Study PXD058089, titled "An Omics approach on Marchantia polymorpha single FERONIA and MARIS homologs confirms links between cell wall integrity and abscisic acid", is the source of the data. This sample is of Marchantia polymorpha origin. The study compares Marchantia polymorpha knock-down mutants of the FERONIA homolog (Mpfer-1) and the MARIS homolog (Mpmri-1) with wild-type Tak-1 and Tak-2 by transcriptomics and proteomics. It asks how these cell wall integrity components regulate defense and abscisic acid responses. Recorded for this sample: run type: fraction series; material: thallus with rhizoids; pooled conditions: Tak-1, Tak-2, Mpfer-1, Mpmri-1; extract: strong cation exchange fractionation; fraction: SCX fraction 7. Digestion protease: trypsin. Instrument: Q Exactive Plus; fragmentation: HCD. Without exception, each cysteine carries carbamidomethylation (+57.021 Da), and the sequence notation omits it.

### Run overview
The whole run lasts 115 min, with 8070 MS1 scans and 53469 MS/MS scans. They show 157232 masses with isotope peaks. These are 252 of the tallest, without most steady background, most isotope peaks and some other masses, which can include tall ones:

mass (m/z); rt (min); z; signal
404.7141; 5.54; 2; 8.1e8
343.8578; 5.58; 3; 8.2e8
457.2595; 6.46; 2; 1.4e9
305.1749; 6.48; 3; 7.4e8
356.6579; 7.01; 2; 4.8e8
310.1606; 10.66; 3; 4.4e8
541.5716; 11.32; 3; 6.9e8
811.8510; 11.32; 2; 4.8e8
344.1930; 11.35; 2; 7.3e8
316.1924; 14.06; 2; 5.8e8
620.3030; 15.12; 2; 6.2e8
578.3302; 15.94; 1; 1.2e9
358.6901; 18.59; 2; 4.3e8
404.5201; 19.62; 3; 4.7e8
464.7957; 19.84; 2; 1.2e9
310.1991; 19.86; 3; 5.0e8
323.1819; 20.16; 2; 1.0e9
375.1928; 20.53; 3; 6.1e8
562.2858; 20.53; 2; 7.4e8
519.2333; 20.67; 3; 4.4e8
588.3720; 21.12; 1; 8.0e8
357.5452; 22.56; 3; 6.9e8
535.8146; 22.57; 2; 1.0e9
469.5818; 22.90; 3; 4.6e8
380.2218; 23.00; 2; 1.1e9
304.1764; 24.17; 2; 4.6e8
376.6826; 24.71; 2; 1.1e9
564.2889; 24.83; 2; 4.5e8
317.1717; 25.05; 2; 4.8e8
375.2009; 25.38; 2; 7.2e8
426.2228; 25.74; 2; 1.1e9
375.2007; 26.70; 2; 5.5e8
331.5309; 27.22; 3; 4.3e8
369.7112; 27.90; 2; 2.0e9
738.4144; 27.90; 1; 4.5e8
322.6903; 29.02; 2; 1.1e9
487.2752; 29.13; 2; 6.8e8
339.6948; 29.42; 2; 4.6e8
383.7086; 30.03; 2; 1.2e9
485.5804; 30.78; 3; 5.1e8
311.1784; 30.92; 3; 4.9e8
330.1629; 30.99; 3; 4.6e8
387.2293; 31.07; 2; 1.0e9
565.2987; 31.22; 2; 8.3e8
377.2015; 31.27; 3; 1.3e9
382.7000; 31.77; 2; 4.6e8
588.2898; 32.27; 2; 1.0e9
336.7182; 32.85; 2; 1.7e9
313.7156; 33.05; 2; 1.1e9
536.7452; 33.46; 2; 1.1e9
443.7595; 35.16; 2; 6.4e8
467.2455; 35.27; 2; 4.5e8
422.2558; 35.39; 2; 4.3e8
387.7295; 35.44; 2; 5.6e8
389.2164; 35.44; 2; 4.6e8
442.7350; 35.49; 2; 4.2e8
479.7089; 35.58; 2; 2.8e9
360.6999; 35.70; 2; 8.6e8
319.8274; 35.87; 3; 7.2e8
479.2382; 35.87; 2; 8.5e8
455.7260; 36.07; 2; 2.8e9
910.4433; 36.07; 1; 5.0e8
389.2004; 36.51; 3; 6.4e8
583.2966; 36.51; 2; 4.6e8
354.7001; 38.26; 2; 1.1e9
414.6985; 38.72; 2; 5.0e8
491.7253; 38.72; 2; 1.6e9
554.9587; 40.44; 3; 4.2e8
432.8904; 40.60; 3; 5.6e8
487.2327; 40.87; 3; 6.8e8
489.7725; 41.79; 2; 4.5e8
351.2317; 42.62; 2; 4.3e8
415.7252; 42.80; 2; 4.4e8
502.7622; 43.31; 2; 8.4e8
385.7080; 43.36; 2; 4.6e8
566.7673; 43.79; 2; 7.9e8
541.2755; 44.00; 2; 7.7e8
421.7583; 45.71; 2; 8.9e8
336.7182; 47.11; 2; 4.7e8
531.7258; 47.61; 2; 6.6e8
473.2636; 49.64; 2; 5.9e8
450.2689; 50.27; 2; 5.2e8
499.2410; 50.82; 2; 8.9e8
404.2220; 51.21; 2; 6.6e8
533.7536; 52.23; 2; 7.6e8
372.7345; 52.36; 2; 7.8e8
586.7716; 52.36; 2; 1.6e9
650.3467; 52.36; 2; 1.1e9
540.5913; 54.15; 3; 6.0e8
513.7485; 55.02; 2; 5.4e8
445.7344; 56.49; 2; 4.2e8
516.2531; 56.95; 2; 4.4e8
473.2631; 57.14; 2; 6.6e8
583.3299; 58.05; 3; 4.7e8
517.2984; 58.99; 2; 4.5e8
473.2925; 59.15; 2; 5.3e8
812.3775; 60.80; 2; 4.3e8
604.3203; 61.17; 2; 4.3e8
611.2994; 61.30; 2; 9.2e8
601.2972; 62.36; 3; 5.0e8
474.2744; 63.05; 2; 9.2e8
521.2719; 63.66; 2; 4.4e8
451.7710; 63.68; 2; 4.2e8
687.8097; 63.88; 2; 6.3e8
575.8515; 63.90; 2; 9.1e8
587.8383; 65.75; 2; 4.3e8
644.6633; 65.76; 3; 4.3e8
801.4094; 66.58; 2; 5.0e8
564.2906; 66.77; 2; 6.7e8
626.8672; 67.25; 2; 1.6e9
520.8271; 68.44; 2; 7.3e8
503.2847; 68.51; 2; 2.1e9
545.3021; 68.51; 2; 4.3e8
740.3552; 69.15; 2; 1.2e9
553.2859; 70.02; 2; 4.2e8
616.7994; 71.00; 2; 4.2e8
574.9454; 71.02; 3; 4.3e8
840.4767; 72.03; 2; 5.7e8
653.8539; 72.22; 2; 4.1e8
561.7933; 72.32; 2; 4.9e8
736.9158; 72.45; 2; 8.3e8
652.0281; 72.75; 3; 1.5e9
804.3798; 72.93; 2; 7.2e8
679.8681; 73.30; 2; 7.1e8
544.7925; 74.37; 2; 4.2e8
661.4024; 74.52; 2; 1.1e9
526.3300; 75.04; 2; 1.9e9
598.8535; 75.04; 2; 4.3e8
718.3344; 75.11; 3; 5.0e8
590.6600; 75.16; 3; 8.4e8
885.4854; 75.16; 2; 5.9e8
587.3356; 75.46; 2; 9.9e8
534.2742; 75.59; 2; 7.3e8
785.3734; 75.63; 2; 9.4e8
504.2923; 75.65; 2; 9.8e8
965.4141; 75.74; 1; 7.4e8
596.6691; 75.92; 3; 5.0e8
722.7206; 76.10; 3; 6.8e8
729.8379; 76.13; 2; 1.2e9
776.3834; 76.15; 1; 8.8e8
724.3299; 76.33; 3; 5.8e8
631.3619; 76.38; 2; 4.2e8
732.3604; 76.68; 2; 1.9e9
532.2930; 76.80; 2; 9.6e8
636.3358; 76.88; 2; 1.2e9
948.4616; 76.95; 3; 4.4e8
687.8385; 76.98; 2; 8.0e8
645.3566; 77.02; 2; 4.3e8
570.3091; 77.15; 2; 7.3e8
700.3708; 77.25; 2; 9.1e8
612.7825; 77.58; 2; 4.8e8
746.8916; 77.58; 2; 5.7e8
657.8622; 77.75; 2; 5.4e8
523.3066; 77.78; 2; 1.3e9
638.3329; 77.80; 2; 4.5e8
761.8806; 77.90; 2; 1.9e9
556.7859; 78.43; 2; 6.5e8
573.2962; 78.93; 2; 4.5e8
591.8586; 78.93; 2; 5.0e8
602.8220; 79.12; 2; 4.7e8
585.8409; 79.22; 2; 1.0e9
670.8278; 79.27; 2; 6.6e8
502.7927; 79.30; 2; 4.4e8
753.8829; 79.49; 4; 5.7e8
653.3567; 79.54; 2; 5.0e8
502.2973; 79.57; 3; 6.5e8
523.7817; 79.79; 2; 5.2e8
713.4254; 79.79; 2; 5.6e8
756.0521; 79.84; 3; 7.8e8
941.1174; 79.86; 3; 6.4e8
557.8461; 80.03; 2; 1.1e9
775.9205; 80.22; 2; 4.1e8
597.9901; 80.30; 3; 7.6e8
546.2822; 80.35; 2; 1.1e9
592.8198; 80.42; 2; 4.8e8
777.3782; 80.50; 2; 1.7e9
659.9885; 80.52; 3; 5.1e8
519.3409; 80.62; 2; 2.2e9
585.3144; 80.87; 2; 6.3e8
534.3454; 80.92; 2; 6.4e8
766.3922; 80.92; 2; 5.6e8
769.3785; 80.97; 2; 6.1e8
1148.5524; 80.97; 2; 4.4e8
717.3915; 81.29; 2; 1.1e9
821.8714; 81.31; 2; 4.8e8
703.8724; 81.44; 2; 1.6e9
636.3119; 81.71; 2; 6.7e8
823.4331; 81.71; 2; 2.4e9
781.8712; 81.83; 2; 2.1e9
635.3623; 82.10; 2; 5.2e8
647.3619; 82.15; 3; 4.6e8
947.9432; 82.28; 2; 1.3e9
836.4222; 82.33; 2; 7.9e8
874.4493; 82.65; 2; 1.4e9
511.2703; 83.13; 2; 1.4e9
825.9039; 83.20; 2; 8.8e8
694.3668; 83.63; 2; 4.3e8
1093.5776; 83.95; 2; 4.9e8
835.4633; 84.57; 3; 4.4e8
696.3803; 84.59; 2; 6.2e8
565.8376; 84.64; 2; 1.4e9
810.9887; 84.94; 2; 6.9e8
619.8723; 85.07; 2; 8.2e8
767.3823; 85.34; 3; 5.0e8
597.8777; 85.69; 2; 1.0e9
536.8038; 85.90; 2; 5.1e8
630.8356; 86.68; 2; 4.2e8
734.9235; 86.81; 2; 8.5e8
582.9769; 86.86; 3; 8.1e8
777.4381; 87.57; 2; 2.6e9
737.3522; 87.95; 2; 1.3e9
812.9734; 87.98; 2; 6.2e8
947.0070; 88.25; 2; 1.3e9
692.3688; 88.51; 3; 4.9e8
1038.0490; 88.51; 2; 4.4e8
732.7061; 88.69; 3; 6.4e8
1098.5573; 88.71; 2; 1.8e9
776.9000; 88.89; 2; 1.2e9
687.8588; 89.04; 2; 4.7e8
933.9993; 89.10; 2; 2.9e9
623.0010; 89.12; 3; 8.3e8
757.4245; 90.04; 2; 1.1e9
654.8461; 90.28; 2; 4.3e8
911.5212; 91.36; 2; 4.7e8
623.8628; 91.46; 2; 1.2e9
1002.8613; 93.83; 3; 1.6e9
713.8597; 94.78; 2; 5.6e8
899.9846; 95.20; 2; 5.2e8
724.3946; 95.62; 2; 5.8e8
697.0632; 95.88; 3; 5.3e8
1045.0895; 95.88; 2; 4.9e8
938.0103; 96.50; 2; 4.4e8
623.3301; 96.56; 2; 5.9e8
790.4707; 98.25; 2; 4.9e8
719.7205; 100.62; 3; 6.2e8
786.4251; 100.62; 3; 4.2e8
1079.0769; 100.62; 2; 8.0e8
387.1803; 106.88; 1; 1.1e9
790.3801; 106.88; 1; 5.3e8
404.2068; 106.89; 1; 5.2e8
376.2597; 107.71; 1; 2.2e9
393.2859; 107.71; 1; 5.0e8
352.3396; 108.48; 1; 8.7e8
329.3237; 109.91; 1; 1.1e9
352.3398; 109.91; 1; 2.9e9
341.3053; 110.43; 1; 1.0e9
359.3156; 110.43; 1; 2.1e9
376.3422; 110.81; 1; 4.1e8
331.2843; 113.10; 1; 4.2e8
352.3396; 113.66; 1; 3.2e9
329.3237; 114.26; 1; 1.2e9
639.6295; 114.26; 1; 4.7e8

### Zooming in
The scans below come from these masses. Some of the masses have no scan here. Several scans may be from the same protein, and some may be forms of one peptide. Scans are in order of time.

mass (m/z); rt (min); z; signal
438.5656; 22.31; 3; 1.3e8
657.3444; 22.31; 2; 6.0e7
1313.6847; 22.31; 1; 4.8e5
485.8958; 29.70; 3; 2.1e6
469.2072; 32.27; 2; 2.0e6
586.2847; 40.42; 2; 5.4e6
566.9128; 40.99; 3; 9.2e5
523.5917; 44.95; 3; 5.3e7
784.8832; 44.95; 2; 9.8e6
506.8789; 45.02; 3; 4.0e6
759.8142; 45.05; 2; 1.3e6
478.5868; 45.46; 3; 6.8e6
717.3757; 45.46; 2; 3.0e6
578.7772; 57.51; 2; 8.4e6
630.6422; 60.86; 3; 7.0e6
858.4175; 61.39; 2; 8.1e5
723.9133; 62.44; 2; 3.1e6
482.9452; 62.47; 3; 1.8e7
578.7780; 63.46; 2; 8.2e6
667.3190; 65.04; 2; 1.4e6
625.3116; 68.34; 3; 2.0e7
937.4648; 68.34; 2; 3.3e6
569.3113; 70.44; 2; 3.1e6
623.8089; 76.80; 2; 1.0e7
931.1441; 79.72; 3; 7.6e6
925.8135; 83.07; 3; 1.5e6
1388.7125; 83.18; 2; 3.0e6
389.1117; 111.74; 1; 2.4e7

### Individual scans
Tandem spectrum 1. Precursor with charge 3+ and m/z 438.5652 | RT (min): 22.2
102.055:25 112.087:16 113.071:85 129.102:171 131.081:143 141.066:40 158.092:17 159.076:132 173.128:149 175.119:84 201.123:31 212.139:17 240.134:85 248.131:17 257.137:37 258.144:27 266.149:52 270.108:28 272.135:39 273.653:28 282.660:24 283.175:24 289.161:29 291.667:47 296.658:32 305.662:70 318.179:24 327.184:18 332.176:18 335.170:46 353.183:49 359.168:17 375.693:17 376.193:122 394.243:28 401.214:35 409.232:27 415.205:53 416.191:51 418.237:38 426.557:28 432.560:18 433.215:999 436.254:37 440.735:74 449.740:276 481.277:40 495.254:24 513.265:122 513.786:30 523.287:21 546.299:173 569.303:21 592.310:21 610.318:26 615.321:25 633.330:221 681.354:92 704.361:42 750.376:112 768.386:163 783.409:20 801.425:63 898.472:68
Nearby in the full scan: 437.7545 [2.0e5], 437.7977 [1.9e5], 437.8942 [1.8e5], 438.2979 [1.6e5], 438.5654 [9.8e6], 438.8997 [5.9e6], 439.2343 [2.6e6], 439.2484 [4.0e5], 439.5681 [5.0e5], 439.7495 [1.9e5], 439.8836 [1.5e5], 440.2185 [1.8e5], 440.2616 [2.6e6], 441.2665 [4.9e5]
Fragment ions: imm. E (102.06) | imm. R-17 (112.09) | a2 (131.08) | b2-18 (141.07) | y1-17 (158.09) | b2 (159.08) | int. SL-28 (173.13) | y1 (175.12) | int. SL (201.12) | int. EK-18 (240.13) | b5-18^2 (248.13) | b5^2 (257.14) | int. EK (258.14) | int. PPA (266.15) | b3-18 (270.11) | y2-17 (272.14) | y5^2 (273.65) | y2 (289.16) | b6-18^2 (296.66) | b6^2 (305.66) | b7-18^2 (332.18) | int. PPAS (353.18) | y3-17 (359.17) | b8-18^2 (375.69) | y3 (376.19) | int. KPPA (394.24) | y8^2 (401.21) | y4-18 (415.21) | y4-17 (416.19) | precursor-18^3 (432.56) | y4 (433.22) | y9-18^2 (440.74) | y9^2 (449.74) | b5-18 (495.25) | b5 (513.27) | y10^2 (513.79) | int. PPASLG (523.29) | y5 (546.30) | y11-18^2 (569.30) | b6-18 (592.31) | b6 (610.32) | y6-18 (615.32) | y6 (633.33) | b7 (681.35) | y7 (704.36) | b8-18 (750.38) | b8 (768.39) | y8-18 (783.41) | y8 (801.43) | y9 (898.47)
Possible identities:
- GTEKPPASLGSNR, almost certain, 99%
Protein: Guanosine nucleotide diphosphate dissociation inhibitor (AXG93_4620s1770, A0A176VYM0)

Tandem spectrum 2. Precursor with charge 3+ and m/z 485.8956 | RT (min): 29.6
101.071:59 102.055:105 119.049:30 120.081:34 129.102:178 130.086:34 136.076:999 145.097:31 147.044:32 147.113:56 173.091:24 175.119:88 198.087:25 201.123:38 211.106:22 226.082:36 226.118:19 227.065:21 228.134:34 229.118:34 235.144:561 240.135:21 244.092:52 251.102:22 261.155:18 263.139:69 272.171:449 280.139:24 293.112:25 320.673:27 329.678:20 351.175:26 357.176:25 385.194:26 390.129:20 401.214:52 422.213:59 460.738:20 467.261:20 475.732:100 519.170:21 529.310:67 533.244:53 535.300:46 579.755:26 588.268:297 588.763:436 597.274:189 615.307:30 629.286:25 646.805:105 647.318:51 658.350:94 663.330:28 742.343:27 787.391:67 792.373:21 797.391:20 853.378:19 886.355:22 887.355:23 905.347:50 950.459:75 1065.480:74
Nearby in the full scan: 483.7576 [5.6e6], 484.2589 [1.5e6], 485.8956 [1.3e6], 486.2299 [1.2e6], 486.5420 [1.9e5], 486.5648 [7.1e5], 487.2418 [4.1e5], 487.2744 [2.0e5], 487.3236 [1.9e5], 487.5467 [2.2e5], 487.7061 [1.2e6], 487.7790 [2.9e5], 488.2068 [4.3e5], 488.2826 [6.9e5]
Fragment ions: imm. Q (101.07) | imm. E (102.06) | imm. Y (136.08) | y1 (175.12) | int. VQ (228.13) | a2 (235.14) | int. QD (244.09) | b2 (263.14) | y2 (272.17) | int. YE (293.11) | y5-18^2 (320.67) | y5^2 (329.68) | y6-18^2 (385.19) | y3 (401.21) | y7^2 (475.73) | y4 (529.31) | y8^2 (533.24) | y9-18^2 (588.27) | y9-17^2 (588.76) | y9^2 (597.27) | y10^2 (646.81) | y5 (658.35) | y6 (787.39) | y7 (950.46) | y8 (1065.48)
Possible identities:
- YVQDYEEKEPR, almost certain, 99%
Protein: Guanosine nucleotide diphosphate dissociation inhibitor (AXG93_4620s1770, A0A176VYM0)

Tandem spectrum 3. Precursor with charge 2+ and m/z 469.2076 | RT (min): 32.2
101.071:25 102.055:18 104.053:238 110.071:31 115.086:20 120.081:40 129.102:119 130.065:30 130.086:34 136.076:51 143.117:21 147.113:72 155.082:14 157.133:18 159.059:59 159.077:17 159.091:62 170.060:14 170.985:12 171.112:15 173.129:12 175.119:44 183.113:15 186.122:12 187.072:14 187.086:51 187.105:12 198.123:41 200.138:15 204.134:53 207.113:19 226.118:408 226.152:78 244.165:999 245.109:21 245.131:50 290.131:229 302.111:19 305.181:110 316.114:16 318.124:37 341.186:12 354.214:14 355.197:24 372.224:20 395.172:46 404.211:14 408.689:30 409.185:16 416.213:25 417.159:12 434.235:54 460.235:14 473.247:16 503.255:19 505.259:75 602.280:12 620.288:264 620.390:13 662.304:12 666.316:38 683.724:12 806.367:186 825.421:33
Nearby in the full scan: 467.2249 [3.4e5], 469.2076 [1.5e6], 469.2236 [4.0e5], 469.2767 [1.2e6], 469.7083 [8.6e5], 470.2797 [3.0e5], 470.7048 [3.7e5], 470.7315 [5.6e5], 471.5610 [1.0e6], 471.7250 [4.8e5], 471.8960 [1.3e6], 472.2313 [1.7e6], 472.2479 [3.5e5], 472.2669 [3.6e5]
Fragment ions: imm. E (102.06) | imm. M (104.05) | y1-18 (129.10) | y1-17 (130.09) | y1 (147.11) | imm. W (159.09) | y2-18 (186.12) | y2-17 (187.11) | y2 (204.13) | a2 (290.13) | y3 (305.18) | int. DAE (316.11) | b2 (318.12) | y7-17^2 (395.17) | y4-18 (416.21) | int. DAET (417.16) | y5 (505.26) | y6-18 (602.28) | y6 (620.29) | y7 (806.37)
Possible identities:
- MWDAETGK, almost certain, 99%
Protein: Eukaryotic translation initiation factor 3 subunit I (AXG93_4022s1010, A0A176VZ51)

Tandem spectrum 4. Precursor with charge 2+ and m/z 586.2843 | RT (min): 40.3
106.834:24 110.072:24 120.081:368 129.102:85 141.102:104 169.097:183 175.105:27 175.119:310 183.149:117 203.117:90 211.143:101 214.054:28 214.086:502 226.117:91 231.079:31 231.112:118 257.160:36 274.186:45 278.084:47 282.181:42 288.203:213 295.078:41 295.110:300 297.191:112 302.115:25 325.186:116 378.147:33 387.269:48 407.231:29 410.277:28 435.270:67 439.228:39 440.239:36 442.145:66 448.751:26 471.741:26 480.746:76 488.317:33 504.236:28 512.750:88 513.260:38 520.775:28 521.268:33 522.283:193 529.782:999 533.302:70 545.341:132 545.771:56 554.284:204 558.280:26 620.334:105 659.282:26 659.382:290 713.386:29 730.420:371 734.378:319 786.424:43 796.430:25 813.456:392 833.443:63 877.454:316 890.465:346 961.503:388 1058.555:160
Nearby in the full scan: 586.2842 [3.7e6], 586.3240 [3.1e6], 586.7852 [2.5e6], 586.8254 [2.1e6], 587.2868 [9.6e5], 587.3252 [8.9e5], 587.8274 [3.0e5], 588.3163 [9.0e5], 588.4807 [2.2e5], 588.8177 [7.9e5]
Fragment ions: imm. F (120.08) | y1 (175.12) | b2-64 (231.11) | y2-17 (257.16) | y2 (274.19) | b2 (295.11) | b3-64 (378.15) | y3 (387.27) | y8-64^2 (407.23) | y8^2 (439.23) | b3 (442.15) | y9-64^2 (480.75) | y4 (488.32) | y9-17^2 (504.24) | y9^2 (512.75) | y5 (545.34) | precursor-64^2 (554.28) | y6 (659.38) | y7-17 (713.39) | y7 (730.42) | y8-64 (813.46) | y8 (877.45)
Possible identities:
- FM[+15.9949]M[+15.9949]ANGTLVR, almost certain, 99%
Protein: Guanosine nucleotide diphosphate dissociation inhibitor (AXG93_4620s1770, A0A176VYM0)
Further peaks fit a co-eluting peptide: IPAGVNSGSTLR, 2+, precursor 586.32. Ions: b2 (211.14) | b3 (282.18) | y2 (288.20) | y5 (533.30) | y6 (620.33) | y7 (734.38) | y8 (833.44) | y9 (890.47) | y10 (961.50) | y11 (1058.56)

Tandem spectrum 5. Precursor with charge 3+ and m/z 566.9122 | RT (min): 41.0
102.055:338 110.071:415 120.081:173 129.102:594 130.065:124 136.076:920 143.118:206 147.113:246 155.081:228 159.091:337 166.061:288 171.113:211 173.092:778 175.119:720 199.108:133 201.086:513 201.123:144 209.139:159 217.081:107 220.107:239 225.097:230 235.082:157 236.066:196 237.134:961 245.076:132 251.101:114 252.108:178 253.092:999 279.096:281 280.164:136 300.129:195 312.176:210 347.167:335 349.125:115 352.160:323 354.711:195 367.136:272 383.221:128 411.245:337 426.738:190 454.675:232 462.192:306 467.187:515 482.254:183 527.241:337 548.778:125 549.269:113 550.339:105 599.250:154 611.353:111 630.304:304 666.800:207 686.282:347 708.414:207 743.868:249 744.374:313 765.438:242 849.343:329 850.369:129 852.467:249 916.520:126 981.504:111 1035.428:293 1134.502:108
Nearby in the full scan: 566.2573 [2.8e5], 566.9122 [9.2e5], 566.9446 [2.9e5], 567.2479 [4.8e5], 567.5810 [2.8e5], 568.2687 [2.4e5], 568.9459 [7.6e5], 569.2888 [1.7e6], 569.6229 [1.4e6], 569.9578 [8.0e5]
Fragment ions: imm. H (110.07) | imm. Y (136.08) | imm. W (159.09) | y1 (175.12) | a2 (225.10) | b2-18 (235.08) | b2 (253.09) | y5^2 (300.13) | y3 (347.17) | b3-18 (349.13) | b3 (367.14) | y4 (462.19) | y5 (599.25) | y11^2 (666.80) | y6 (686.28) | y7 (849.34) | y8 (1035.43) | y9 (1134.50)
Possible identities:
- DHNPTVWYSHN[+0.9840]GDR, almost certain, 99%
Protein: Eukaryotic translation initiation factor 3 subunit I (AXG93_4022s1010, A0A176VZ51)

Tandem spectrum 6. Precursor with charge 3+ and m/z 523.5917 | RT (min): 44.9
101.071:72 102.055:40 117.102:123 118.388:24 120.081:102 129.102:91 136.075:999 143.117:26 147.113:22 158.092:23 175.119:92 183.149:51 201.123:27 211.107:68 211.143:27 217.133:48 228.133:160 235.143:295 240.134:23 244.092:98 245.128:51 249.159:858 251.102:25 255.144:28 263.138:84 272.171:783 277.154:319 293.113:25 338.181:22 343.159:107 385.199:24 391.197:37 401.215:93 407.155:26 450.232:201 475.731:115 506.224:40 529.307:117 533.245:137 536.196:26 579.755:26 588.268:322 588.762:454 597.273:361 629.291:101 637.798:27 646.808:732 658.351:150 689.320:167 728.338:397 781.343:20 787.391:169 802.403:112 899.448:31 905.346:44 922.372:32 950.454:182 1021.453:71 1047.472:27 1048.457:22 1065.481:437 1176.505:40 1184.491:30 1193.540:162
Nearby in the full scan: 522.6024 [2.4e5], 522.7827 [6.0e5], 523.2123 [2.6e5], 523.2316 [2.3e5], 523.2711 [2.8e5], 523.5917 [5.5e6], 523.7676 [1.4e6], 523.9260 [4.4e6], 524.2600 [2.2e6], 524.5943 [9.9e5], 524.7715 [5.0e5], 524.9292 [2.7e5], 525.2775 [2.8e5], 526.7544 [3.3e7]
Against scan 2, the neutral mass is about 113.09 Da heavier. The peaks in common include scan 2's y5, y6, y7, y7^2, y8, y8^2, y9^2 and y10^2.
Fragment ions: imm. Q (101.07) | imm. E (102.06) | imm. Y (136.08) | y1-17 (158.09) | y1 (175.12) | int. VQ (228.13) | int. YV-28 (235.14) | int. QD (244.09) | a2 (249.16) | y2-17 (255.14) | int. YV (263.14) | y2 (272.17) | b2 (277.15) | int. YE (293.11) | int. VQD (343.16) | y6-18^2 (385.20) | int. YVQ (391.20) | y3 (401.22) | int. QDY (407.16) | y7^2 (475.73) | int. YVQD (506.22) | y4 (529.31) | y8^2 (533.25) | int. QDYE (536.20) | y9-18^2 (588.27) | y9-17^2 (588.76) | y9^2 (597.27) | y10-18^2 (637.80) | y10^2 (646.81) | y5 (658.35) | y11^2 (728.34) | y6 (787.39) | y7 (950.45) | y8-18 (1047.47) | y8-17 (1048.46) | y8 (1065.48) | y9-17 (1176.51) | y9 (1193.54)
Possible identities:
- IYVQDYEEKEPR, almost certain, 99%
Protein: Guanosine nucleotide diphosphate dissociation inhibitor (AXG93_4620s1770, A0A176VYM0)

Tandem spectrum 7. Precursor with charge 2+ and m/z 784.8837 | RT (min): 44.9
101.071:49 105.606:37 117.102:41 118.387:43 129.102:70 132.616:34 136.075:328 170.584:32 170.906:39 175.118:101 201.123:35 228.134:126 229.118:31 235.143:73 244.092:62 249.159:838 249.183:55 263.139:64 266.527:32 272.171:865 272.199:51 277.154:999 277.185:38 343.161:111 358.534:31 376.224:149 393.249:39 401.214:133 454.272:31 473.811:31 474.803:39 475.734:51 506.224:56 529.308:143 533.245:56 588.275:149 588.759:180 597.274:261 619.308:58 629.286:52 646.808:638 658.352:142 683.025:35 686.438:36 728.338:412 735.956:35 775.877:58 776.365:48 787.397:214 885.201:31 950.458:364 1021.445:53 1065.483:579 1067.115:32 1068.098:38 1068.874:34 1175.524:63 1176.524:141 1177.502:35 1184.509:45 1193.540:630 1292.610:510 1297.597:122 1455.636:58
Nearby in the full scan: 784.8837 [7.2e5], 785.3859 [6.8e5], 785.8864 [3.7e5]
Same neutral mass as scan 6, in a different charge state and at about the same time. Recurring here: scan 6's y7, y7^2, y8, y8^2, y9, y9^2, y10^2 and y11^2.
Fragment ions: imm. Q (101.07) | imm. Y (136.08) | y1 (175.12) | int. VQ (228.13) | int. YV-28 (235.14) | int. QD (244.09) | a2 (249.16) | int. YV (263.14) | y2 (272.17) | b2 (277.15) | int. VQD (343.16) | b3 (376.22) | y3 (401.21) | y7^2 (475.73) | int. YVQD (506.22) | y4 (529.31) | y8^2 (533.25) | y9-18^2 (588.28) | y9-17^2 (588.76) | y9^2 (597.27) | b5 (619.31) | y10^2 (646.81) | y5 (658.35) | y11^2 (728.34) | precursor-18^2 (775.88) | precursor-17^2 (776.37) | y6 (787.40) | y7 (950.46) | y8 (1065.48) | y9-18 (1175.52) | y9-17 (1176.52) | y9 (1193.54) | y10 (1292.61) | b10 (1297.60)
Possible identities:
- IYVQDYEEKEPR, almost certain, 99%
Protein: Guanosine nucleotide diphosphate dissociation inhibitor (AXG93_4620s1770, A0A176VYM0)

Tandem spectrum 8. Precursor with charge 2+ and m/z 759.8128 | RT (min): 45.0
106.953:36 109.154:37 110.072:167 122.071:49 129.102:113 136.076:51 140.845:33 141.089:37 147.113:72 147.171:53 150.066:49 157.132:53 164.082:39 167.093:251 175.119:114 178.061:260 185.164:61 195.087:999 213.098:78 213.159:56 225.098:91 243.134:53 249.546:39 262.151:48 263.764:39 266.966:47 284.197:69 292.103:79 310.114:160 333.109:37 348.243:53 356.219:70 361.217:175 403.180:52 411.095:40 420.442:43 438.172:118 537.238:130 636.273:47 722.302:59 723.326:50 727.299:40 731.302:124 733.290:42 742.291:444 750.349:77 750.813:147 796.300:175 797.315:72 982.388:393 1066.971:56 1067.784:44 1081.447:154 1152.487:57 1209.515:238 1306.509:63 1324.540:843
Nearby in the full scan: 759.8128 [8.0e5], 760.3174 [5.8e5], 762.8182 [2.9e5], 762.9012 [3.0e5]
Fragment ions: imm. H (110.07) | a2 (167.09) | y1 (175.12) | b2 (195.09) | y2 (262.15) | b3-18 (292.10) | b3 (310.11) | y3 (361.22) | b5 (438.17) | b6 (537.24) | y5 (636.27) | y12-18^2 (722.30) | b7 (723.33) | y12^2 (731.30) | precursor-18^2 (750.81) | y6 (796.30) | y7 (982.39) | y8 (1081.45) | y9 (1152.49) | y10 (1209.52) | y11-18 (1306.51) | y11 (1324.54)
Possible identities:
- GHN[+0.9840]GAVWCCDVSR, almost certain, 99%
Protein: Eukaryotic translation initiation factor 3 subunit I (AXG93_4022s1010, A0A176VZ51)

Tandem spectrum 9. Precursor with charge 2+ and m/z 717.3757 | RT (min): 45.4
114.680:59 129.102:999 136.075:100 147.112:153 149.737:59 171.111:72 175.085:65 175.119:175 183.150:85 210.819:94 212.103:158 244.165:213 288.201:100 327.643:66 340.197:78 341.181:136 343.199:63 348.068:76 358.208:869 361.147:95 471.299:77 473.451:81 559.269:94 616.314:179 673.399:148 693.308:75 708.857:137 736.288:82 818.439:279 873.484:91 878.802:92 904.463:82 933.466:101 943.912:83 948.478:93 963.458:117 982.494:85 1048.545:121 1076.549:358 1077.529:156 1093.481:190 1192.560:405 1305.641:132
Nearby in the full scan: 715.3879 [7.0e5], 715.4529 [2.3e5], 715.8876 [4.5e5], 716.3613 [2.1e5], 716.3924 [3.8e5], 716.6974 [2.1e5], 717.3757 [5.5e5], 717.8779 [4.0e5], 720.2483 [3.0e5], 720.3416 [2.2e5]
Fragment ions: y1-18 (129.10) | imm. Y (136.08) | y1 (147.11) | int. PN (212.10) | y3-18 (340.20) | y3-17 (341.18) | y3 (358.21) | y4 (471.30) | b5 (616.31) | precursor-17^2 (708.86) | y7 (818.44) | y8 (933.47) | b8 (963.46) | a9 (1048.55) | b9 (1076.55) | y9 (1093.48) | y10 (1192.56) | y11 (1305.64)
Possible identities:
- KIVCDPSYLPNK, almost certain, 99%
Protein: Guanosine nucleotide diphosphate dissociation inhibitor (AXG93_4620s1770, A0A176VYM0)

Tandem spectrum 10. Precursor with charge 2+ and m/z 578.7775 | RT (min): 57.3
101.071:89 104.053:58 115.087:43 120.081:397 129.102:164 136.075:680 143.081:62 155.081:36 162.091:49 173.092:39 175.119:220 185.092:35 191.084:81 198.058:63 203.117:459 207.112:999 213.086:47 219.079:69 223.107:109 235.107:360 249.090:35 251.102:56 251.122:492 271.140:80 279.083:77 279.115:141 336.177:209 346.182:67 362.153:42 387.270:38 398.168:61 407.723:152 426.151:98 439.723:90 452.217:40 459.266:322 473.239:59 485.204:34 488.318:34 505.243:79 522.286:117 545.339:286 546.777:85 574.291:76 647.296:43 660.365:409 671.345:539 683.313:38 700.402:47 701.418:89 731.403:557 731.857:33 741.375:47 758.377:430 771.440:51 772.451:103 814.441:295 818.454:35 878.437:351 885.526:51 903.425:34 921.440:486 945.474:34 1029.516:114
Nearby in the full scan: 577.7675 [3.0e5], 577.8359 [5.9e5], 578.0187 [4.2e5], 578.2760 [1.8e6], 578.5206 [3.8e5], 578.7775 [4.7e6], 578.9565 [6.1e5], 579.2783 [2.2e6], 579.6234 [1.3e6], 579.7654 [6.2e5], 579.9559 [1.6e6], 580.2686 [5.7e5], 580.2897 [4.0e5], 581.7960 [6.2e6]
Relative to scan 4, this peptide measures about 15.01 Da lighter. Recurring here: scan 4's y1, y3, y4 and y5. Shifted by that mass, divided by the ion's charge: that scan's y9^2 to 505.24.
Fragment ions: imm. M (104.05) | imm. F (120.08) | y1 (175.12) | a2 (251.12) | b2 (279.12) | b3-64 (362.15) | y3 (387.27) | y8-64^2 (407.72) | b3 (426.15) | y8^2 (439.72) | y4 (488.32) | y9^2 (505.24) | y5 (545.34) | precursor-64^2 (546.78) | y6 (660.37) | y7 (731.40) | y8-64 (814.44) | y8 (878.44) | y9-64 (945.47)
Possible identities:
- FMM[+15.9949]AN[+0.9840]GTLVR, almost certain, 99%
Protein: Guanosine nucleotide diphosphate dissociation inhibitor (AXG93_4620s1770, A0A176VYM0)

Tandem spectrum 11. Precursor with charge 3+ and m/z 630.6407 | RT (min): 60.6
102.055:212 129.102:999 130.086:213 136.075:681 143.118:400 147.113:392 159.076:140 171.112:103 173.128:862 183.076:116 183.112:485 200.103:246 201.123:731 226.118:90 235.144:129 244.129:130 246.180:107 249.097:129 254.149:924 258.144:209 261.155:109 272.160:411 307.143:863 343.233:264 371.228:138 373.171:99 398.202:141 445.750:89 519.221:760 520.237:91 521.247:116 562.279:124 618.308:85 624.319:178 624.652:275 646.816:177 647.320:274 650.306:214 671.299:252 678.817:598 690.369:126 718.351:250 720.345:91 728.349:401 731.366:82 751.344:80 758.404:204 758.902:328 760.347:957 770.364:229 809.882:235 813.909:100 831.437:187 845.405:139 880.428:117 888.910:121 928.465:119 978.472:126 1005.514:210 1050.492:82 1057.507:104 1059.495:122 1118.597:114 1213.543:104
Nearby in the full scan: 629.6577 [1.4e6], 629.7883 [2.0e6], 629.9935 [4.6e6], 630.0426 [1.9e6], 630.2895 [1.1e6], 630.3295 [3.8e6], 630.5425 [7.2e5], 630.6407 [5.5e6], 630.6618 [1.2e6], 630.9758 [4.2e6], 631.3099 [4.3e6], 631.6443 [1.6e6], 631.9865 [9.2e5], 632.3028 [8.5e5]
Fragment ions: y1-18 (129.10) | y1-17 (130.09) | imm. Y (136.08) | int. AV-28 (143.12) | y1 (147.11) | int. SA (159.08) | int. AV (171.11) | a2 (173.13) | b2-18 (183.11) | b2 (201.12) | b3-18 (254.15) | int. SAV (258.14) | b3 (272.16) | y2 (307.14) | a4 (343.23) | b4 (371.23) | y4 (519.22) | y11-64^2 (618.31) | y12-64^2 (646.82) | y5 (647.32) | y11^2 (650.31) | y12^2 (678.82) | y6 (718.35) | y13-64^2 (728.35) | b8-18 (731.37) | y13-18^2 (751.34) | y13^2 (760.35) | y14^2 (809.88) | y7 (831.44) | y15^2 (845.41) | y16^2 (888.91) | y8 (978.47)
Possible identities:
- LSAVYGGTYM[+15.9949]LAKPDCK, almost certain, 99%
Protein: Guanosine nucleotide diphosphate dissociation inhibitor (AXG93_4620s1770, A0A176VYM0)

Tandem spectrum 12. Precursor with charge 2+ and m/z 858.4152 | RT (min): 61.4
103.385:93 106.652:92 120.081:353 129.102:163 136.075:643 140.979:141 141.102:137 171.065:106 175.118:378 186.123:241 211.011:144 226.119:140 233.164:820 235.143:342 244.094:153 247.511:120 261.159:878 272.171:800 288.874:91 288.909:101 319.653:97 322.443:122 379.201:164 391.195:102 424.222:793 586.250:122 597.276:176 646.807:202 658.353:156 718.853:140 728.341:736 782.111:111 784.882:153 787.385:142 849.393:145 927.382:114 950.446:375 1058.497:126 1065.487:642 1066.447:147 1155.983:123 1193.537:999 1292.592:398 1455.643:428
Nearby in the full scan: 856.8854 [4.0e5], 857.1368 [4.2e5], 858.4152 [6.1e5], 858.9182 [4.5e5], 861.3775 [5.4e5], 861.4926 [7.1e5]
Compared with scan 6, this peptide measures about 147.06 Da heavier. The peaks in common include scan 6's y5, y6, y7, y8, y9, y9^2, y10^2 and y11^2. Moved by the same mass: scan 6's b2 to 424.22 (b3 here).
Fragment ions: imm. F (120.08) | imm. Y (136.08) | y1 (175.12) | a2 (233.16) | int. QD (244.09) | b2 (261.16) | y2 (272.17) | int. YVQ (391.20) | b3 (424.22) | y9^2 (597.28) | y10^2 (646.81) | y5 (658.35) | y11^2 (728.34) | y12^2 (784.88) | y6 (787.39) | y7 (950.45) | b8 (1058.50) | y8 (1065.49) | y9 (1193.54) | y10 (1292.59)
Possible identities:
- FIYVQDYEEKEPR, almost certain, 99%
Protein: Guanosine nucleotide diphosphate dissociation inhibitor (AXG93_4620s1770, A0A176VYM0)

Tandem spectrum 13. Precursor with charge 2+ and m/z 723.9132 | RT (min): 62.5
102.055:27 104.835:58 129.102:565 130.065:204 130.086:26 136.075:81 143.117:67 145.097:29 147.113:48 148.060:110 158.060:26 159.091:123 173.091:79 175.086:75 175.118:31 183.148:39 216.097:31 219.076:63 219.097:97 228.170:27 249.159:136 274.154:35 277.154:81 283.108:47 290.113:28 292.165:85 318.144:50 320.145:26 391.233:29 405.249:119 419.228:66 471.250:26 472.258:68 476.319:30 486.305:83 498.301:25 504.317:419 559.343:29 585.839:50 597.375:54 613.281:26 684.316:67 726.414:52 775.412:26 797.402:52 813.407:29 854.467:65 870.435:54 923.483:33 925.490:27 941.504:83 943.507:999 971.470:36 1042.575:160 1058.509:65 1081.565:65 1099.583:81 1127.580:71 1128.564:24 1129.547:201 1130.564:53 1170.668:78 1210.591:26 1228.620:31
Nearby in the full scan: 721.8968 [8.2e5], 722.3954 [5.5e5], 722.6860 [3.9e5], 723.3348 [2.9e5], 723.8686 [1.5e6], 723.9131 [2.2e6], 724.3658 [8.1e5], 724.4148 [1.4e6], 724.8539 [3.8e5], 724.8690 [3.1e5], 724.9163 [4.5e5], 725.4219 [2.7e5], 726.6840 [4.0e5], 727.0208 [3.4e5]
Fragment ions: imm. E (102.06) | y1-18 (129.10) | y1-17 (130.09) | imm. Y (136.08) | int. AT-28 (145.10) | y1 (147.11) | int. AT (173.09) | int. KV (228.17) | a2 (249.16) | b2 (277.15) | int. YK (292.17) | int. YKV (391.23) | b3 (405.25) | y9^2 (472.26) | a4 (476.32) | b4-18 (486.31) | b4 (504.32) | y5 (559.34) | y11^2 (585.84) | int. PATDVE (613.28) | y7 (775.41) | y9-18 (925.49) | y9 (943.51) | y10 (1042.58) | y11 (1170.67)
Possible identities:
- IYKVPATDVEALK, almost certain, 99%
Protein: Guanosine nucleotide diphosphate dissociation inhibitor (AXG93_4620s1770, A0A176VYM0)

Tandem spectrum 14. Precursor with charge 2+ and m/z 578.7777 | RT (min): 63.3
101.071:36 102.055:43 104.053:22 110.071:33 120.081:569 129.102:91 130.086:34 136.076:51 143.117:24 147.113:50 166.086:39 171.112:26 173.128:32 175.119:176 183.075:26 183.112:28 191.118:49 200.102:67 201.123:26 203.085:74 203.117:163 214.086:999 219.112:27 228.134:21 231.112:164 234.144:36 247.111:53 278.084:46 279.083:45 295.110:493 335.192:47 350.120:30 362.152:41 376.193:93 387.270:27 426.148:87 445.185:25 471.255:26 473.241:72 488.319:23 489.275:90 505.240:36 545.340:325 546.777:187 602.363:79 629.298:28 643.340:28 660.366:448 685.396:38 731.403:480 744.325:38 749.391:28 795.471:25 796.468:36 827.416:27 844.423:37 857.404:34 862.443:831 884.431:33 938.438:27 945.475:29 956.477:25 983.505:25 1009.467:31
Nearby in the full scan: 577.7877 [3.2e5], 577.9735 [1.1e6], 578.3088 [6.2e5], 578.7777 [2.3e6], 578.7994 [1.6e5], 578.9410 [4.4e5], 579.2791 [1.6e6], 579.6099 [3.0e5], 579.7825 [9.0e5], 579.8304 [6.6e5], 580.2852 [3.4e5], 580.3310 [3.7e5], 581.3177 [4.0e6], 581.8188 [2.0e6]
Same precursor as scan 10, but 6 min later. A modification may sit on another residue here, which would move the fragments between the two sites. The peaks in common include that scan's b3, y1, y3, y4, y5, y6, y7 and y9^2.
Fragment ions: imm. M (104.05) | imm. F (120.08) | y1 (175.12) | int. MA (203.09) | b2-64 (231.11) | int. M[+15.9949]M (279.08) | b2 (295.11) | int. M[+15.9949]MA (350.12) | b3-64 (362.15) | y3 (387.27) | b3 (426.15) | y9-64^2 (473.24) | y4 (488.32) | y9^2 (505.24) | y5 (545.34) | precursor-64^2 (546.78) | y6-17 (643.34) | y6 (660.37) | y7 (731.40) | y8 (862.44) | y9-64 (945.48)
Possible identities:
- FM[+15.9949]MAN[+0.9840]GTLVR, almost certain, 99%
Protein: Guanosine nucleotide diphosphate dissociation inhibitor (AXG93_4620s1770, A0A176VYM0)

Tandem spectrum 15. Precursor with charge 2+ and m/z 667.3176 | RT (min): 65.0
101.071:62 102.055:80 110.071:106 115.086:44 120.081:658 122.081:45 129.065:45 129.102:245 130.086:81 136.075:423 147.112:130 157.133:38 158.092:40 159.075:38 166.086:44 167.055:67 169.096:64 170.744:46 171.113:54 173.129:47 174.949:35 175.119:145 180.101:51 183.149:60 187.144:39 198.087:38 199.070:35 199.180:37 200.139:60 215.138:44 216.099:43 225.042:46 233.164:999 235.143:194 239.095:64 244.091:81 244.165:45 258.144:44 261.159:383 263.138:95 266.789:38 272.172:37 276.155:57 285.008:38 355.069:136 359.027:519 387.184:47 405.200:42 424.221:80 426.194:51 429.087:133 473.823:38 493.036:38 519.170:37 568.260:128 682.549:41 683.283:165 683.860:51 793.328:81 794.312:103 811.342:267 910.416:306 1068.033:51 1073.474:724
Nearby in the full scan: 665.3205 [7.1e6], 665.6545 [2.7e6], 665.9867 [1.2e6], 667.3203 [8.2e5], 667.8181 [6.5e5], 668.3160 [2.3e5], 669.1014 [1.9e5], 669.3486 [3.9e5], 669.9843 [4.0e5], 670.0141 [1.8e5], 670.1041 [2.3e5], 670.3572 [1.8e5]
Against scan 12, this peptide measures about 382.20 Da lighter. Shared peaks include that scan's b2 and b3. Shifted by that mass: scan 12's y5 to 276.16 (y2 here), y6 to 405.20 (y3 here), y7 to 568.26 (y4 here), y8 to 683.28 (y5 here), y9 to 811.34 (y6 here).
Fragment ions: imm. Q (101.07) | imm. E (102.06) | imm. F (120.08) | y1-18 (129.10) | y1-17 (130.09) | imm. Y (136.08) | y1 (147.11) | int. QD-28 (216.10) | a2 (233.16) | int. YV-28 (235.14) | int. QD (244.09) | y2-18 (258.14) | b2 (261.16) | int. YV (263.14) | y2 (276.16) | y3-18 (387.18) | y3 (405.20) | b3 (424.22) | y4 (568.26) | y5 (683.28) | y6-18 (793.33) | y6-17 (794.31) | y6 (811.34) | y7 (910.42) | y8 (1073.47)
Possible identities:
- FIYVQDYEEK, almost certain, 99%
Protein: Guanosine nucleotide diphosphate dissociation inhibitor (AXG93_4620s1770, A0A176VYM0)

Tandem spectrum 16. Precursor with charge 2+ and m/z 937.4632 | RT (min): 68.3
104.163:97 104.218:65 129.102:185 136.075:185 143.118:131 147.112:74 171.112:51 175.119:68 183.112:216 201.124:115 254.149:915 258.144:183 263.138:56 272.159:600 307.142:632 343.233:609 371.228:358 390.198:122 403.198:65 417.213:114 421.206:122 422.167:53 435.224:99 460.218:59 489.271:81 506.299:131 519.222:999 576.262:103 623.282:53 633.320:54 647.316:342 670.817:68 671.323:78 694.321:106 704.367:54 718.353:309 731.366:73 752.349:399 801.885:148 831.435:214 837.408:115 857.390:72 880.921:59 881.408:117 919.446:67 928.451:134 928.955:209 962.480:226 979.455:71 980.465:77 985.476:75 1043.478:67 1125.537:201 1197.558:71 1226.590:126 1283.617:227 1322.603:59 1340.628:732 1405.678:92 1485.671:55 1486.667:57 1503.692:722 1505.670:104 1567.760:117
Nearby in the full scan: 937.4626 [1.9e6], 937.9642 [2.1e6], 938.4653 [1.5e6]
Against scan 11, the neutral mass is about 15.99 Da lighter. The peaks in common include scan 11's b3, b4, y1, y2, y4, y5, y6 and y7. Shifted by that mass, divided by the ion's charge: scan 11's y8 to 962.48, y12^2 to 670.82, y13^2 to 752.35, y14^2 to 801.89, y15^2 to 837.41.
Fragment ions: y1-18 (129.10) | imm. Y (136.08) | int. AV-28 (143.12) | y1 (147.11) | int. AV (171.11) | b2-18 (183.11) | b2 (201.12) | b3-18 (254.15) | int. SAV (258.14) | int. VY (263.14) | b3 (272.16) | y2 (307.14) | a4 (343.23) | b4 (371.23) | int. SAVY (421.21) | y3 (422.17) | y4 (519.22) | y5 (647.32) | y12^2 (670.82) | y12^2+i (671.32) | y6 (718.35) | b8-18 (731.37) | y13^2 (752.35) | y14^2 (801.89) | y7 (831.44) | y15^2 (837.41) | y16^2 (880.92) | precursor-18^2 (928.45) | precursor-17^2 (928.96) | y8 (962.48) | b10 (1043.48) | y9 (1125.54) | y10 (1226.59) | y11 (1283.62) | y12 (1340.63) | y13-18 (1485.67) | y13-17 (1486.67) | y13 (1503.69)
Possible identities:
- LSAVYGGTYMLAKPDCK, almost certain, 99%
Protein: Guanosine nucleotide diphosphate dissociation inhibitor (AXG93_4620s1770, A0A176VYM0)

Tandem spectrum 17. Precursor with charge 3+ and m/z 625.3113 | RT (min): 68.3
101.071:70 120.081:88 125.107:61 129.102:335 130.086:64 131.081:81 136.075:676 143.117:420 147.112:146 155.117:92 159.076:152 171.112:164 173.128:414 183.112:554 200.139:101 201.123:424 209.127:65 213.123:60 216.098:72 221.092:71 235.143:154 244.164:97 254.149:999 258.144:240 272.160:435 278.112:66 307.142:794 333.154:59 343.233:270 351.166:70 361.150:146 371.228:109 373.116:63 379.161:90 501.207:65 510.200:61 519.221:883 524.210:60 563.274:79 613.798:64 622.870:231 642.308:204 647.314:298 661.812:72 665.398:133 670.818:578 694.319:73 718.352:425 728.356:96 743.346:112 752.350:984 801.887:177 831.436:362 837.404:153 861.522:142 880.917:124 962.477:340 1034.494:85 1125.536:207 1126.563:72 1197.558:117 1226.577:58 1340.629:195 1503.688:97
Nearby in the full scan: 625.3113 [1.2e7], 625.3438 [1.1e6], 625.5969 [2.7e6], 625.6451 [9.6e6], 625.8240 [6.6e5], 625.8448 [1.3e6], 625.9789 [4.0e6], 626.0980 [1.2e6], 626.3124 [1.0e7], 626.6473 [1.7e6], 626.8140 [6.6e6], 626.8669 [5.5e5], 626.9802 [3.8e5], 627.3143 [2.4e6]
The same neutral mass as scan 16, at another charge and at about the same time. Recurring here: that scan's y10, y12, y12^2, y13, y13^2, y14^2, y15^2 and y16^2.
Fragment ions: y1-18 (129.10) | y1-17 (130.09) | int. SA-28 (131.08) | imm. Y (136.08) | int. AV-28 (143.12) | y1 (147.11) | int. SA (159.08) | int. AV (171.11) | a2 (173.13) | b2-18 (183.11) | int. AK (200.14) | b2 (201.12) | int. GGT (216.10) | int. YG (221.09) | a3 (244.16) | b3-18 (254.15) | int. SAV (258.14) | b3 (272.16) | int. YGG (278.11) | y2 (307.14) | a4 (343.23) | y6-17^2 (351.17) | b4 (371.23) | int. PDC (373.12) | int. YGGT (379.16) | y4-18 (501.21) | y4 (519.22) | y9^2 (563.27) | y10^2 (613.80) | y11^2 (642.31) | y5 (647.31) | y12-18^2 (661.81) | y12^2 (670.82) | y6 (718.35) | y13-18^2 (743.35) | y13^2 (752.35) | y14^2 (801.89) | y7 (831.44) | y15^2 (837.40) | y16^2 (880.92) | y8 (962.48) | y9 (1125.54) | y10 (1226.58) | y12 (1340.63) | y13 (1503.69)
Possible identities:
- LSAVYGGTYMLAKPDCK, almost certain, 99%
Protein: Guanosine nucleotide diphosphate dissociation inhibitor (AXG93_4620s1770, A0A176VYM0)

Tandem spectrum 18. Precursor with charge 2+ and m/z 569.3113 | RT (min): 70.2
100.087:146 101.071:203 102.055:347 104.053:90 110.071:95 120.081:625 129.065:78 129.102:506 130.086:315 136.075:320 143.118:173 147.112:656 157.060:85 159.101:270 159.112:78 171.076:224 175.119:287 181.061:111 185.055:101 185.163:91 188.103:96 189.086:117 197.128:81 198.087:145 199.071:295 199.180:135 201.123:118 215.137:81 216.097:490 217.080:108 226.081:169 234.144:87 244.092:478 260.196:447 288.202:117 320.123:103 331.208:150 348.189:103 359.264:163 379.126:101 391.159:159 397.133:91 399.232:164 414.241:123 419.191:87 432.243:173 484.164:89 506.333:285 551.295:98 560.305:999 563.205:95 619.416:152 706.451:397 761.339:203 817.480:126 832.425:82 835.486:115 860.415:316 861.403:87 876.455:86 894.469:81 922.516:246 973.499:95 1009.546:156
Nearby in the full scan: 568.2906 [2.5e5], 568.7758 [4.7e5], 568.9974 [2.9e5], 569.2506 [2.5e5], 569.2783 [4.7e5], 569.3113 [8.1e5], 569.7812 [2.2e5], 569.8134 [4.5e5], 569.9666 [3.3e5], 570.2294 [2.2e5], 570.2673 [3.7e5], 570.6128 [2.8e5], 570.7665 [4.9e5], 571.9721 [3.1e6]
Fragment ions: a1 (101.07) | imm. E (102.06) | imm. F (120.08) | y1-18 (129.10) | y1-17 (130.09) | y1 (147.11) | a2 (188.10) | int. SE-28 (189.09) | b2-18 (198.09) | b2-17 (199.07) | int. SL (201.12) | b2 (216.10) | int. SE (217.08) | y2 (260.20) | int. SLF (348.19) | y3 (359.26) | y4 (506.33) | precursor-18^2 (560.31) | y5 (619.42) | y6 (706.45) | b7-18 (761.34) | y7-18 (817.48) | y7 (835.49) | b8-18 (860.42) | b8-17 (861.40) | y8 (922.52) | b9-18 (973.50) | y9 (1009.55)
Possible identities:
- QSSESLFVIK, almost certain, 99%
Protein: Eukaryotic translation initiation factor 3 subunit I (AXG93_4022s1010, A0A176VZ51)

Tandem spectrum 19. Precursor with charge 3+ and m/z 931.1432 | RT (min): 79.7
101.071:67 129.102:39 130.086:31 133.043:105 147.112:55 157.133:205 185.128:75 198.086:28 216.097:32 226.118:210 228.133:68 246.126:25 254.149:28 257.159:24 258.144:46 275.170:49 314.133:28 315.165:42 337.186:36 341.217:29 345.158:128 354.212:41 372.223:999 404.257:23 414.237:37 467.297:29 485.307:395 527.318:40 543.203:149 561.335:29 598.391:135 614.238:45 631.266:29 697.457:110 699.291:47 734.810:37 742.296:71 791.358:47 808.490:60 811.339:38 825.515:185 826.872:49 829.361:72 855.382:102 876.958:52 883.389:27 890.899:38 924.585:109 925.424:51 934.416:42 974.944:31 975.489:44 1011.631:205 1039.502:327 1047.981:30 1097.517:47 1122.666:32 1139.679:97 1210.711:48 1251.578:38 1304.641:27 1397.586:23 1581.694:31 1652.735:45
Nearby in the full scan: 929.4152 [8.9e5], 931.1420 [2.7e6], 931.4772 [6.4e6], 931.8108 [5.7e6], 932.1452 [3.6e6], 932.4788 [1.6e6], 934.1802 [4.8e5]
Fragment ions: imm. Q (101.07) | y1-18 (129.10) | y1-17 (130.09) | imm. C(cam) (133.04) | y1 (147.11) | a2 (157.13) | b2 (185.13) | int. TN-18 (198.09) | int. TN (216.10) | int. PQ (226.12) | int. VQ (228.13) | y2-18 (257.16) | y2-17 (258.14) | y2 (275.17) | int. PDT (314.13) | int. QSV (315.17) | int. QVI (341.22) | b3 (345.16) | y3-18 (354.21) | y3 (372.22) | y4-18 (467.30) | y4 (485.31) | int. PDTND (543.20) | y10-18^2 (561.34) | y5 (598.39) | int. PDTNDA (614.24) | y6 (697.46) | b14^2 (791.36) | y7-17 (808.49) | y7 (825.52) | b15^2 (826.87) | b7 (829.36) | y16^2 (876.96) | b16^2 (890.90) | y8 (924.59) | b17^2 (934.42) | b18-18^2 (974.94) | b9 (1039.50) | b19^2 (1047.98) | b20^2 (1097.52) | y10 (1139.68) | y11 (1210.71) | b11 (1251.58) | b14 (1581.69) | b15 (1652.74)
Possible identities:
- AICIM[+15.9949]SHPIPDTNDAQSVQVILPQK, almost certain, 99%
Protein: Guanosine nucleotide diphosphate dissociation inhibitor (AXG93_4620s1770, A0A176VYM0)

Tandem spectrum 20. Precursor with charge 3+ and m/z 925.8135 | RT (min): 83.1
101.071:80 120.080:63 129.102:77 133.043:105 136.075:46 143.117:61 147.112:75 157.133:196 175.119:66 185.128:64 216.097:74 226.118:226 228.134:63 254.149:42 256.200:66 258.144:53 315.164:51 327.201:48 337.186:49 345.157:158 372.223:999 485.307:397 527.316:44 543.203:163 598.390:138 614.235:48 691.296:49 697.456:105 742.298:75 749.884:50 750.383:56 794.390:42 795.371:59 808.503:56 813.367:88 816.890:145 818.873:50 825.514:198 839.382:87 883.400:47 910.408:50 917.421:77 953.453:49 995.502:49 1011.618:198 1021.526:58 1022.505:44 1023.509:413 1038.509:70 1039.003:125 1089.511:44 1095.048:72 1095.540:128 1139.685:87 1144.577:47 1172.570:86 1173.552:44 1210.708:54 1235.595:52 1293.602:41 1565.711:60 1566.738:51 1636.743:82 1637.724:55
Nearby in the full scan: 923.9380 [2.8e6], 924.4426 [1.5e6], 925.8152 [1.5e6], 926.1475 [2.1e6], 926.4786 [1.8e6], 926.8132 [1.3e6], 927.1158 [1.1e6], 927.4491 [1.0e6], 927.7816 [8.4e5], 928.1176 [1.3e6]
Compared with scan 19, the neutral mass is about 15.99 Da lighter. Recurring here: scan 19's y1, y3, y4, y5, y6, y7, y10 and y11. Moved by the same mass: that scan's b7 to 813.37, b9 to 1023.51, b11 to 1235.60, b14 to 1565.71, b15 to 1636.74.
Fragment ions: imm. Q (101.07) | y1-18 (129.10) | imm. C(cam) (133.04) | y1 (147.11) | a2 (157.13) | b2 (185.13) | int. TN (216.10) | int. PQ (226.12) | int. VQ (228.13) | y2-17 (258.14) | int. QSV (315.16) | int. VQV (327.20) | b3 (345.16) | y3 (372.22) | y4 (485.31) | int. PDTND (543.20) | y5 (598.39) | int. PDTNDA (614.24) | y6 (697.46) | b7-18 (795.37) | b7 (813.37) | b15^2 (818.87) | y7 (825.51) | b17-18^2 (917.42) | y9 (1011.62) | b9 (1023.51) | b20^2 (1089.51) | y10 (1139.69) | y11 (1210.71) | b11 (1235.60) | b14 (1565.71) | b15 (1636.74)
Possible identities:
- AICIMSHPIPDTNDAQSVQVILPQK, almost certain, 99%
Protein: Guanosine nucleotide diphosphate dissociation inhibitor (AXG93_4620s1770, A0A176VYM0)

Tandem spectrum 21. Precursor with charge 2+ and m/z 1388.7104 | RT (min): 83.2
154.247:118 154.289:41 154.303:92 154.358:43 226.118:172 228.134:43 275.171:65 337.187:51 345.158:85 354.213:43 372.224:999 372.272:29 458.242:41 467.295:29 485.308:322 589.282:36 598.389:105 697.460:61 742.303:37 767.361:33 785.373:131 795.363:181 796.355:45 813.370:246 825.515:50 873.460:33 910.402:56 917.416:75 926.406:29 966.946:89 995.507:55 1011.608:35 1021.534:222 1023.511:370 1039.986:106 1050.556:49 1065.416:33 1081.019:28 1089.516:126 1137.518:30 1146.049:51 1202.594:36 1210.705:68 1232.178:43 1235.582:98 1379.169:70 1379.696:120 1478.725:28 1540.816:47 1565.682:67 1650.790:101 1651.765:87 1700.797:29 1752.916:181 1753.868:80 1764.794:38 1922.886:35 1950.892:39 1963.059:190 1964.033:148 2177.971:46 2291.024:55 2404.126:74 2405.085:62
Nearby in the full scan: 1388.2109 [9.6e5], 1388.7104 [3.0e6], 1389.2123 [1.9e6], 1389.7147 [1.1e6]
Fragment ions: int. PQ (226.12) | int. VQ (228.13) | y2 (275.17) | b3 (345.16) | y3-18 (354.21) | y3 (372.22) | b4 (458.24) | y4-18 (467.30) | y4 (485.31) | b5 (589.28) | y5 (598.39) | y6 (697.46) | a7 (785.37) | b7-18 (795.36) | b7 (813.37) | y7 (825.52) | b17-18^2 (917.42) | b17^2 (926.41) | b18-18^2 (966.95) | a9 (995.51) | y9 (1011.61) | b9 (1023.51) | b19^2 (1039.99) | y19^2 (1050.56) | b20-17^2 (1081.02) | b20^2 (1089.52) | b21^2 (1146.05) | b22^2 (1202.59) | y11 (1210.71) | b11 (1235.58) | precursor-17^2 (1379.70) | y14 (1540.82) | b14 (1565.68) | y16 (1752.92) | b16 (1764.79) | b18 (1950.89) | y18 (1963.06)
Possible identities:
- AICIMSHPIPDTNDAQSVQVILPQK via the M+1 peak, almost certain, 99%
Protein: Guanosine nucleotide diphosphate dissociation inhibitor (AXG93_4620s1770, A0A176VYM0)

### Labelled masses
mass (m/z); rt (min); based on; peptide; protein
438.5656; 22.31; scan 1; GTEKPPASLGSNR; Guanosine nucleotide diphosphate dissociation inhibitor (A0A176VYM0)
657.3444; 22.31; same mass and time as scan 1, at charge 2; GTEKPPASLGSNR; Guanosine nucleotide diphosphate dissociation inhibitor (A0A176VYM0)
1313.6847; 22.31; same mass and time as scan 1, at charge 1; GTEKPPASLGSNR; Guanosine nucleotide diphosphate dissociation inhibitor (A0A176VYM0)
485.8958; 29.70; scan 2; YVQDYEEKEPR; Guanosine nucleotide diphosphate dissociation inhibitor (A0A176VYM0)
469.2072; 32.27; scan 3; MWDAETGK; Eukaryotic translation initiation factor 3 subunit I (A0A176VZ51)
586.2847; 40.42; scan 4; FM[+15.9949]M[+15.9949]ANGTLVR; Guanosine nucleotide diphosphate dissociation inhibitor (A0A176VYM0)
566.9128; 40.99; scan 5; DHNPTVWYSHN[+0.9840]GDR; Eukaryotic translation initiation factor 3 subunit I (A0A176VZ51)
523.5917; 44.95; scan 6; IYVQDYEEKEPR; Guanosine nucleotide diphosphate dissociation inhibitor (A0A176VYM0)
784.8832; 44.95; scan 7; IYVQDYEEKEPR; Guanosine nucleotide diphosphate dissociation inhibitor (A0A176VYM0)
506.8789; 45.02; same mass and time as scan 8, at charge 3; GHN[+0.9840]GAVWCCDVSR; Eukaryotic translation initiation factor 3 subunit I (A0A176VZ51)
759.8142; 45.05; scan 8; GHN[+0.9840]GAVWCCDVSR; Eukaryotic translation initiation factor 3 subunit I (A0A176VZ51)
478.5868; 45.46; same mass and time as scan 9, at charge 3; KIVCDPSYLPNK; Guanosine nucleotide diphosphate dissociation inhibitor (A0A176VYM0)
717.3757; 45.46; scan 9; KIVCDPSYLPNK; Guanosine nucleotide diphosphate dissociation inhibitor (A0A176VYM0)
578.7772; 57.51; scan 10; FMM[+15.9949]AN[+0.9840]GTLVR; Guanosine nucleotide diphosphate dissociation inhibitor (A0A176VYM0)
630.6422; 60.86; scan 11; LSAVYGGTYM[+15.9949]LAKPDCK; Guanosine nucleotide diphosphate dissociation inhibitor (A0A176VYM0)
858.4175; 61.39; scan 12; FIYVQDYEEKEPR; Guanosine nucleotide diphosphate dissociation inhibitor (A0A176VYM0)
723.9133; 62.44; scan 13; IYKVPATDVEALK; Guanosine nucleotide diphosphate dissociation inhibitor (A0A176VYM0)
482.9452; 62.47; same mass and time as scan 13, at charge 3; IYKVPATDVEALK; Guanosine nucleotide diphosphate dissociation inhibitor (A0A176VYM0)
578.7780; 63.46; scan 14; FM[+15.9949]MAN[+0.9840]GTLVR; Guanosine nucleotide diphosphate dissociation inhibitor (A0A176VYM0)
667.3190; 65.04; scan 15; FIYVQDYEEK; Guanosine nucleotide diphosphate dissociation inhibitor (A0A176VYM0)
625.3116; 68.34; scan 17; LSAVYGGTYMLAKPDCK; Guanosine nucleotide diphosphate dissociation inhibitor (A0A176VYM0)
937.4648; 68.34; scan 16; LSAVYGGTYMLAKPDCK; Guanosine nucleotide diphosphate dissociation inhibitor (A0A176VYM0)
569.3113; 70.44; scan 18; QSSESLFVIK; Eukaryotic translation initiation factor 3 subunit I (A0A176VZ51)
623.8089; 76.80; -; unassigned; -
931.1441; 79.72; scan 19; AICIM[+15.9949]SHPIPDTNDAQSVQVILPQK; Guanosine nucleotide diphosphate dissociation inhibitor (A0A176VYM0)
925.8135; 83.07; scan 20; AICIMSHPIPDTNDAQSVQVILPQK; Guanosine nucleotide diphosphate dissociation inhibitor (A0A176VYM0)
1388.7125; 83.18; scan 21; AICIMSHPIPDTNDAQSVQVILPQK via the M+1 peak; Guanosine nucleotide diphosphate dissociation inhibitor (A0A176VYM0)
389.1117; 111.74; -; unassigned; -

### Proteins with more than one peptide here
- Scans 1, 2, 4, 6, 7, 9, 10, 11, 12, 13, 14, 15, 16, 17, 19, 20 and 21: 10 peptides of Guanosine nucleotide diphosphate dissociation inhibitor (AXG93_4620s1770, A0A176VYM0). These scans cover residues 57-69, 79-88, 115-127, 143-155, 241-257, 280-291 and 301-325 of its 444 residues.
- Scans 3, 5, 8 and 18: 4 peptides of Eukaryotic translation initiation factor 3 subunit I (AXG93_4022s1010, A0A176VZ51). These scans cover residues 31-44, 50-62, 134-143 and 172-179 of its 326 residues.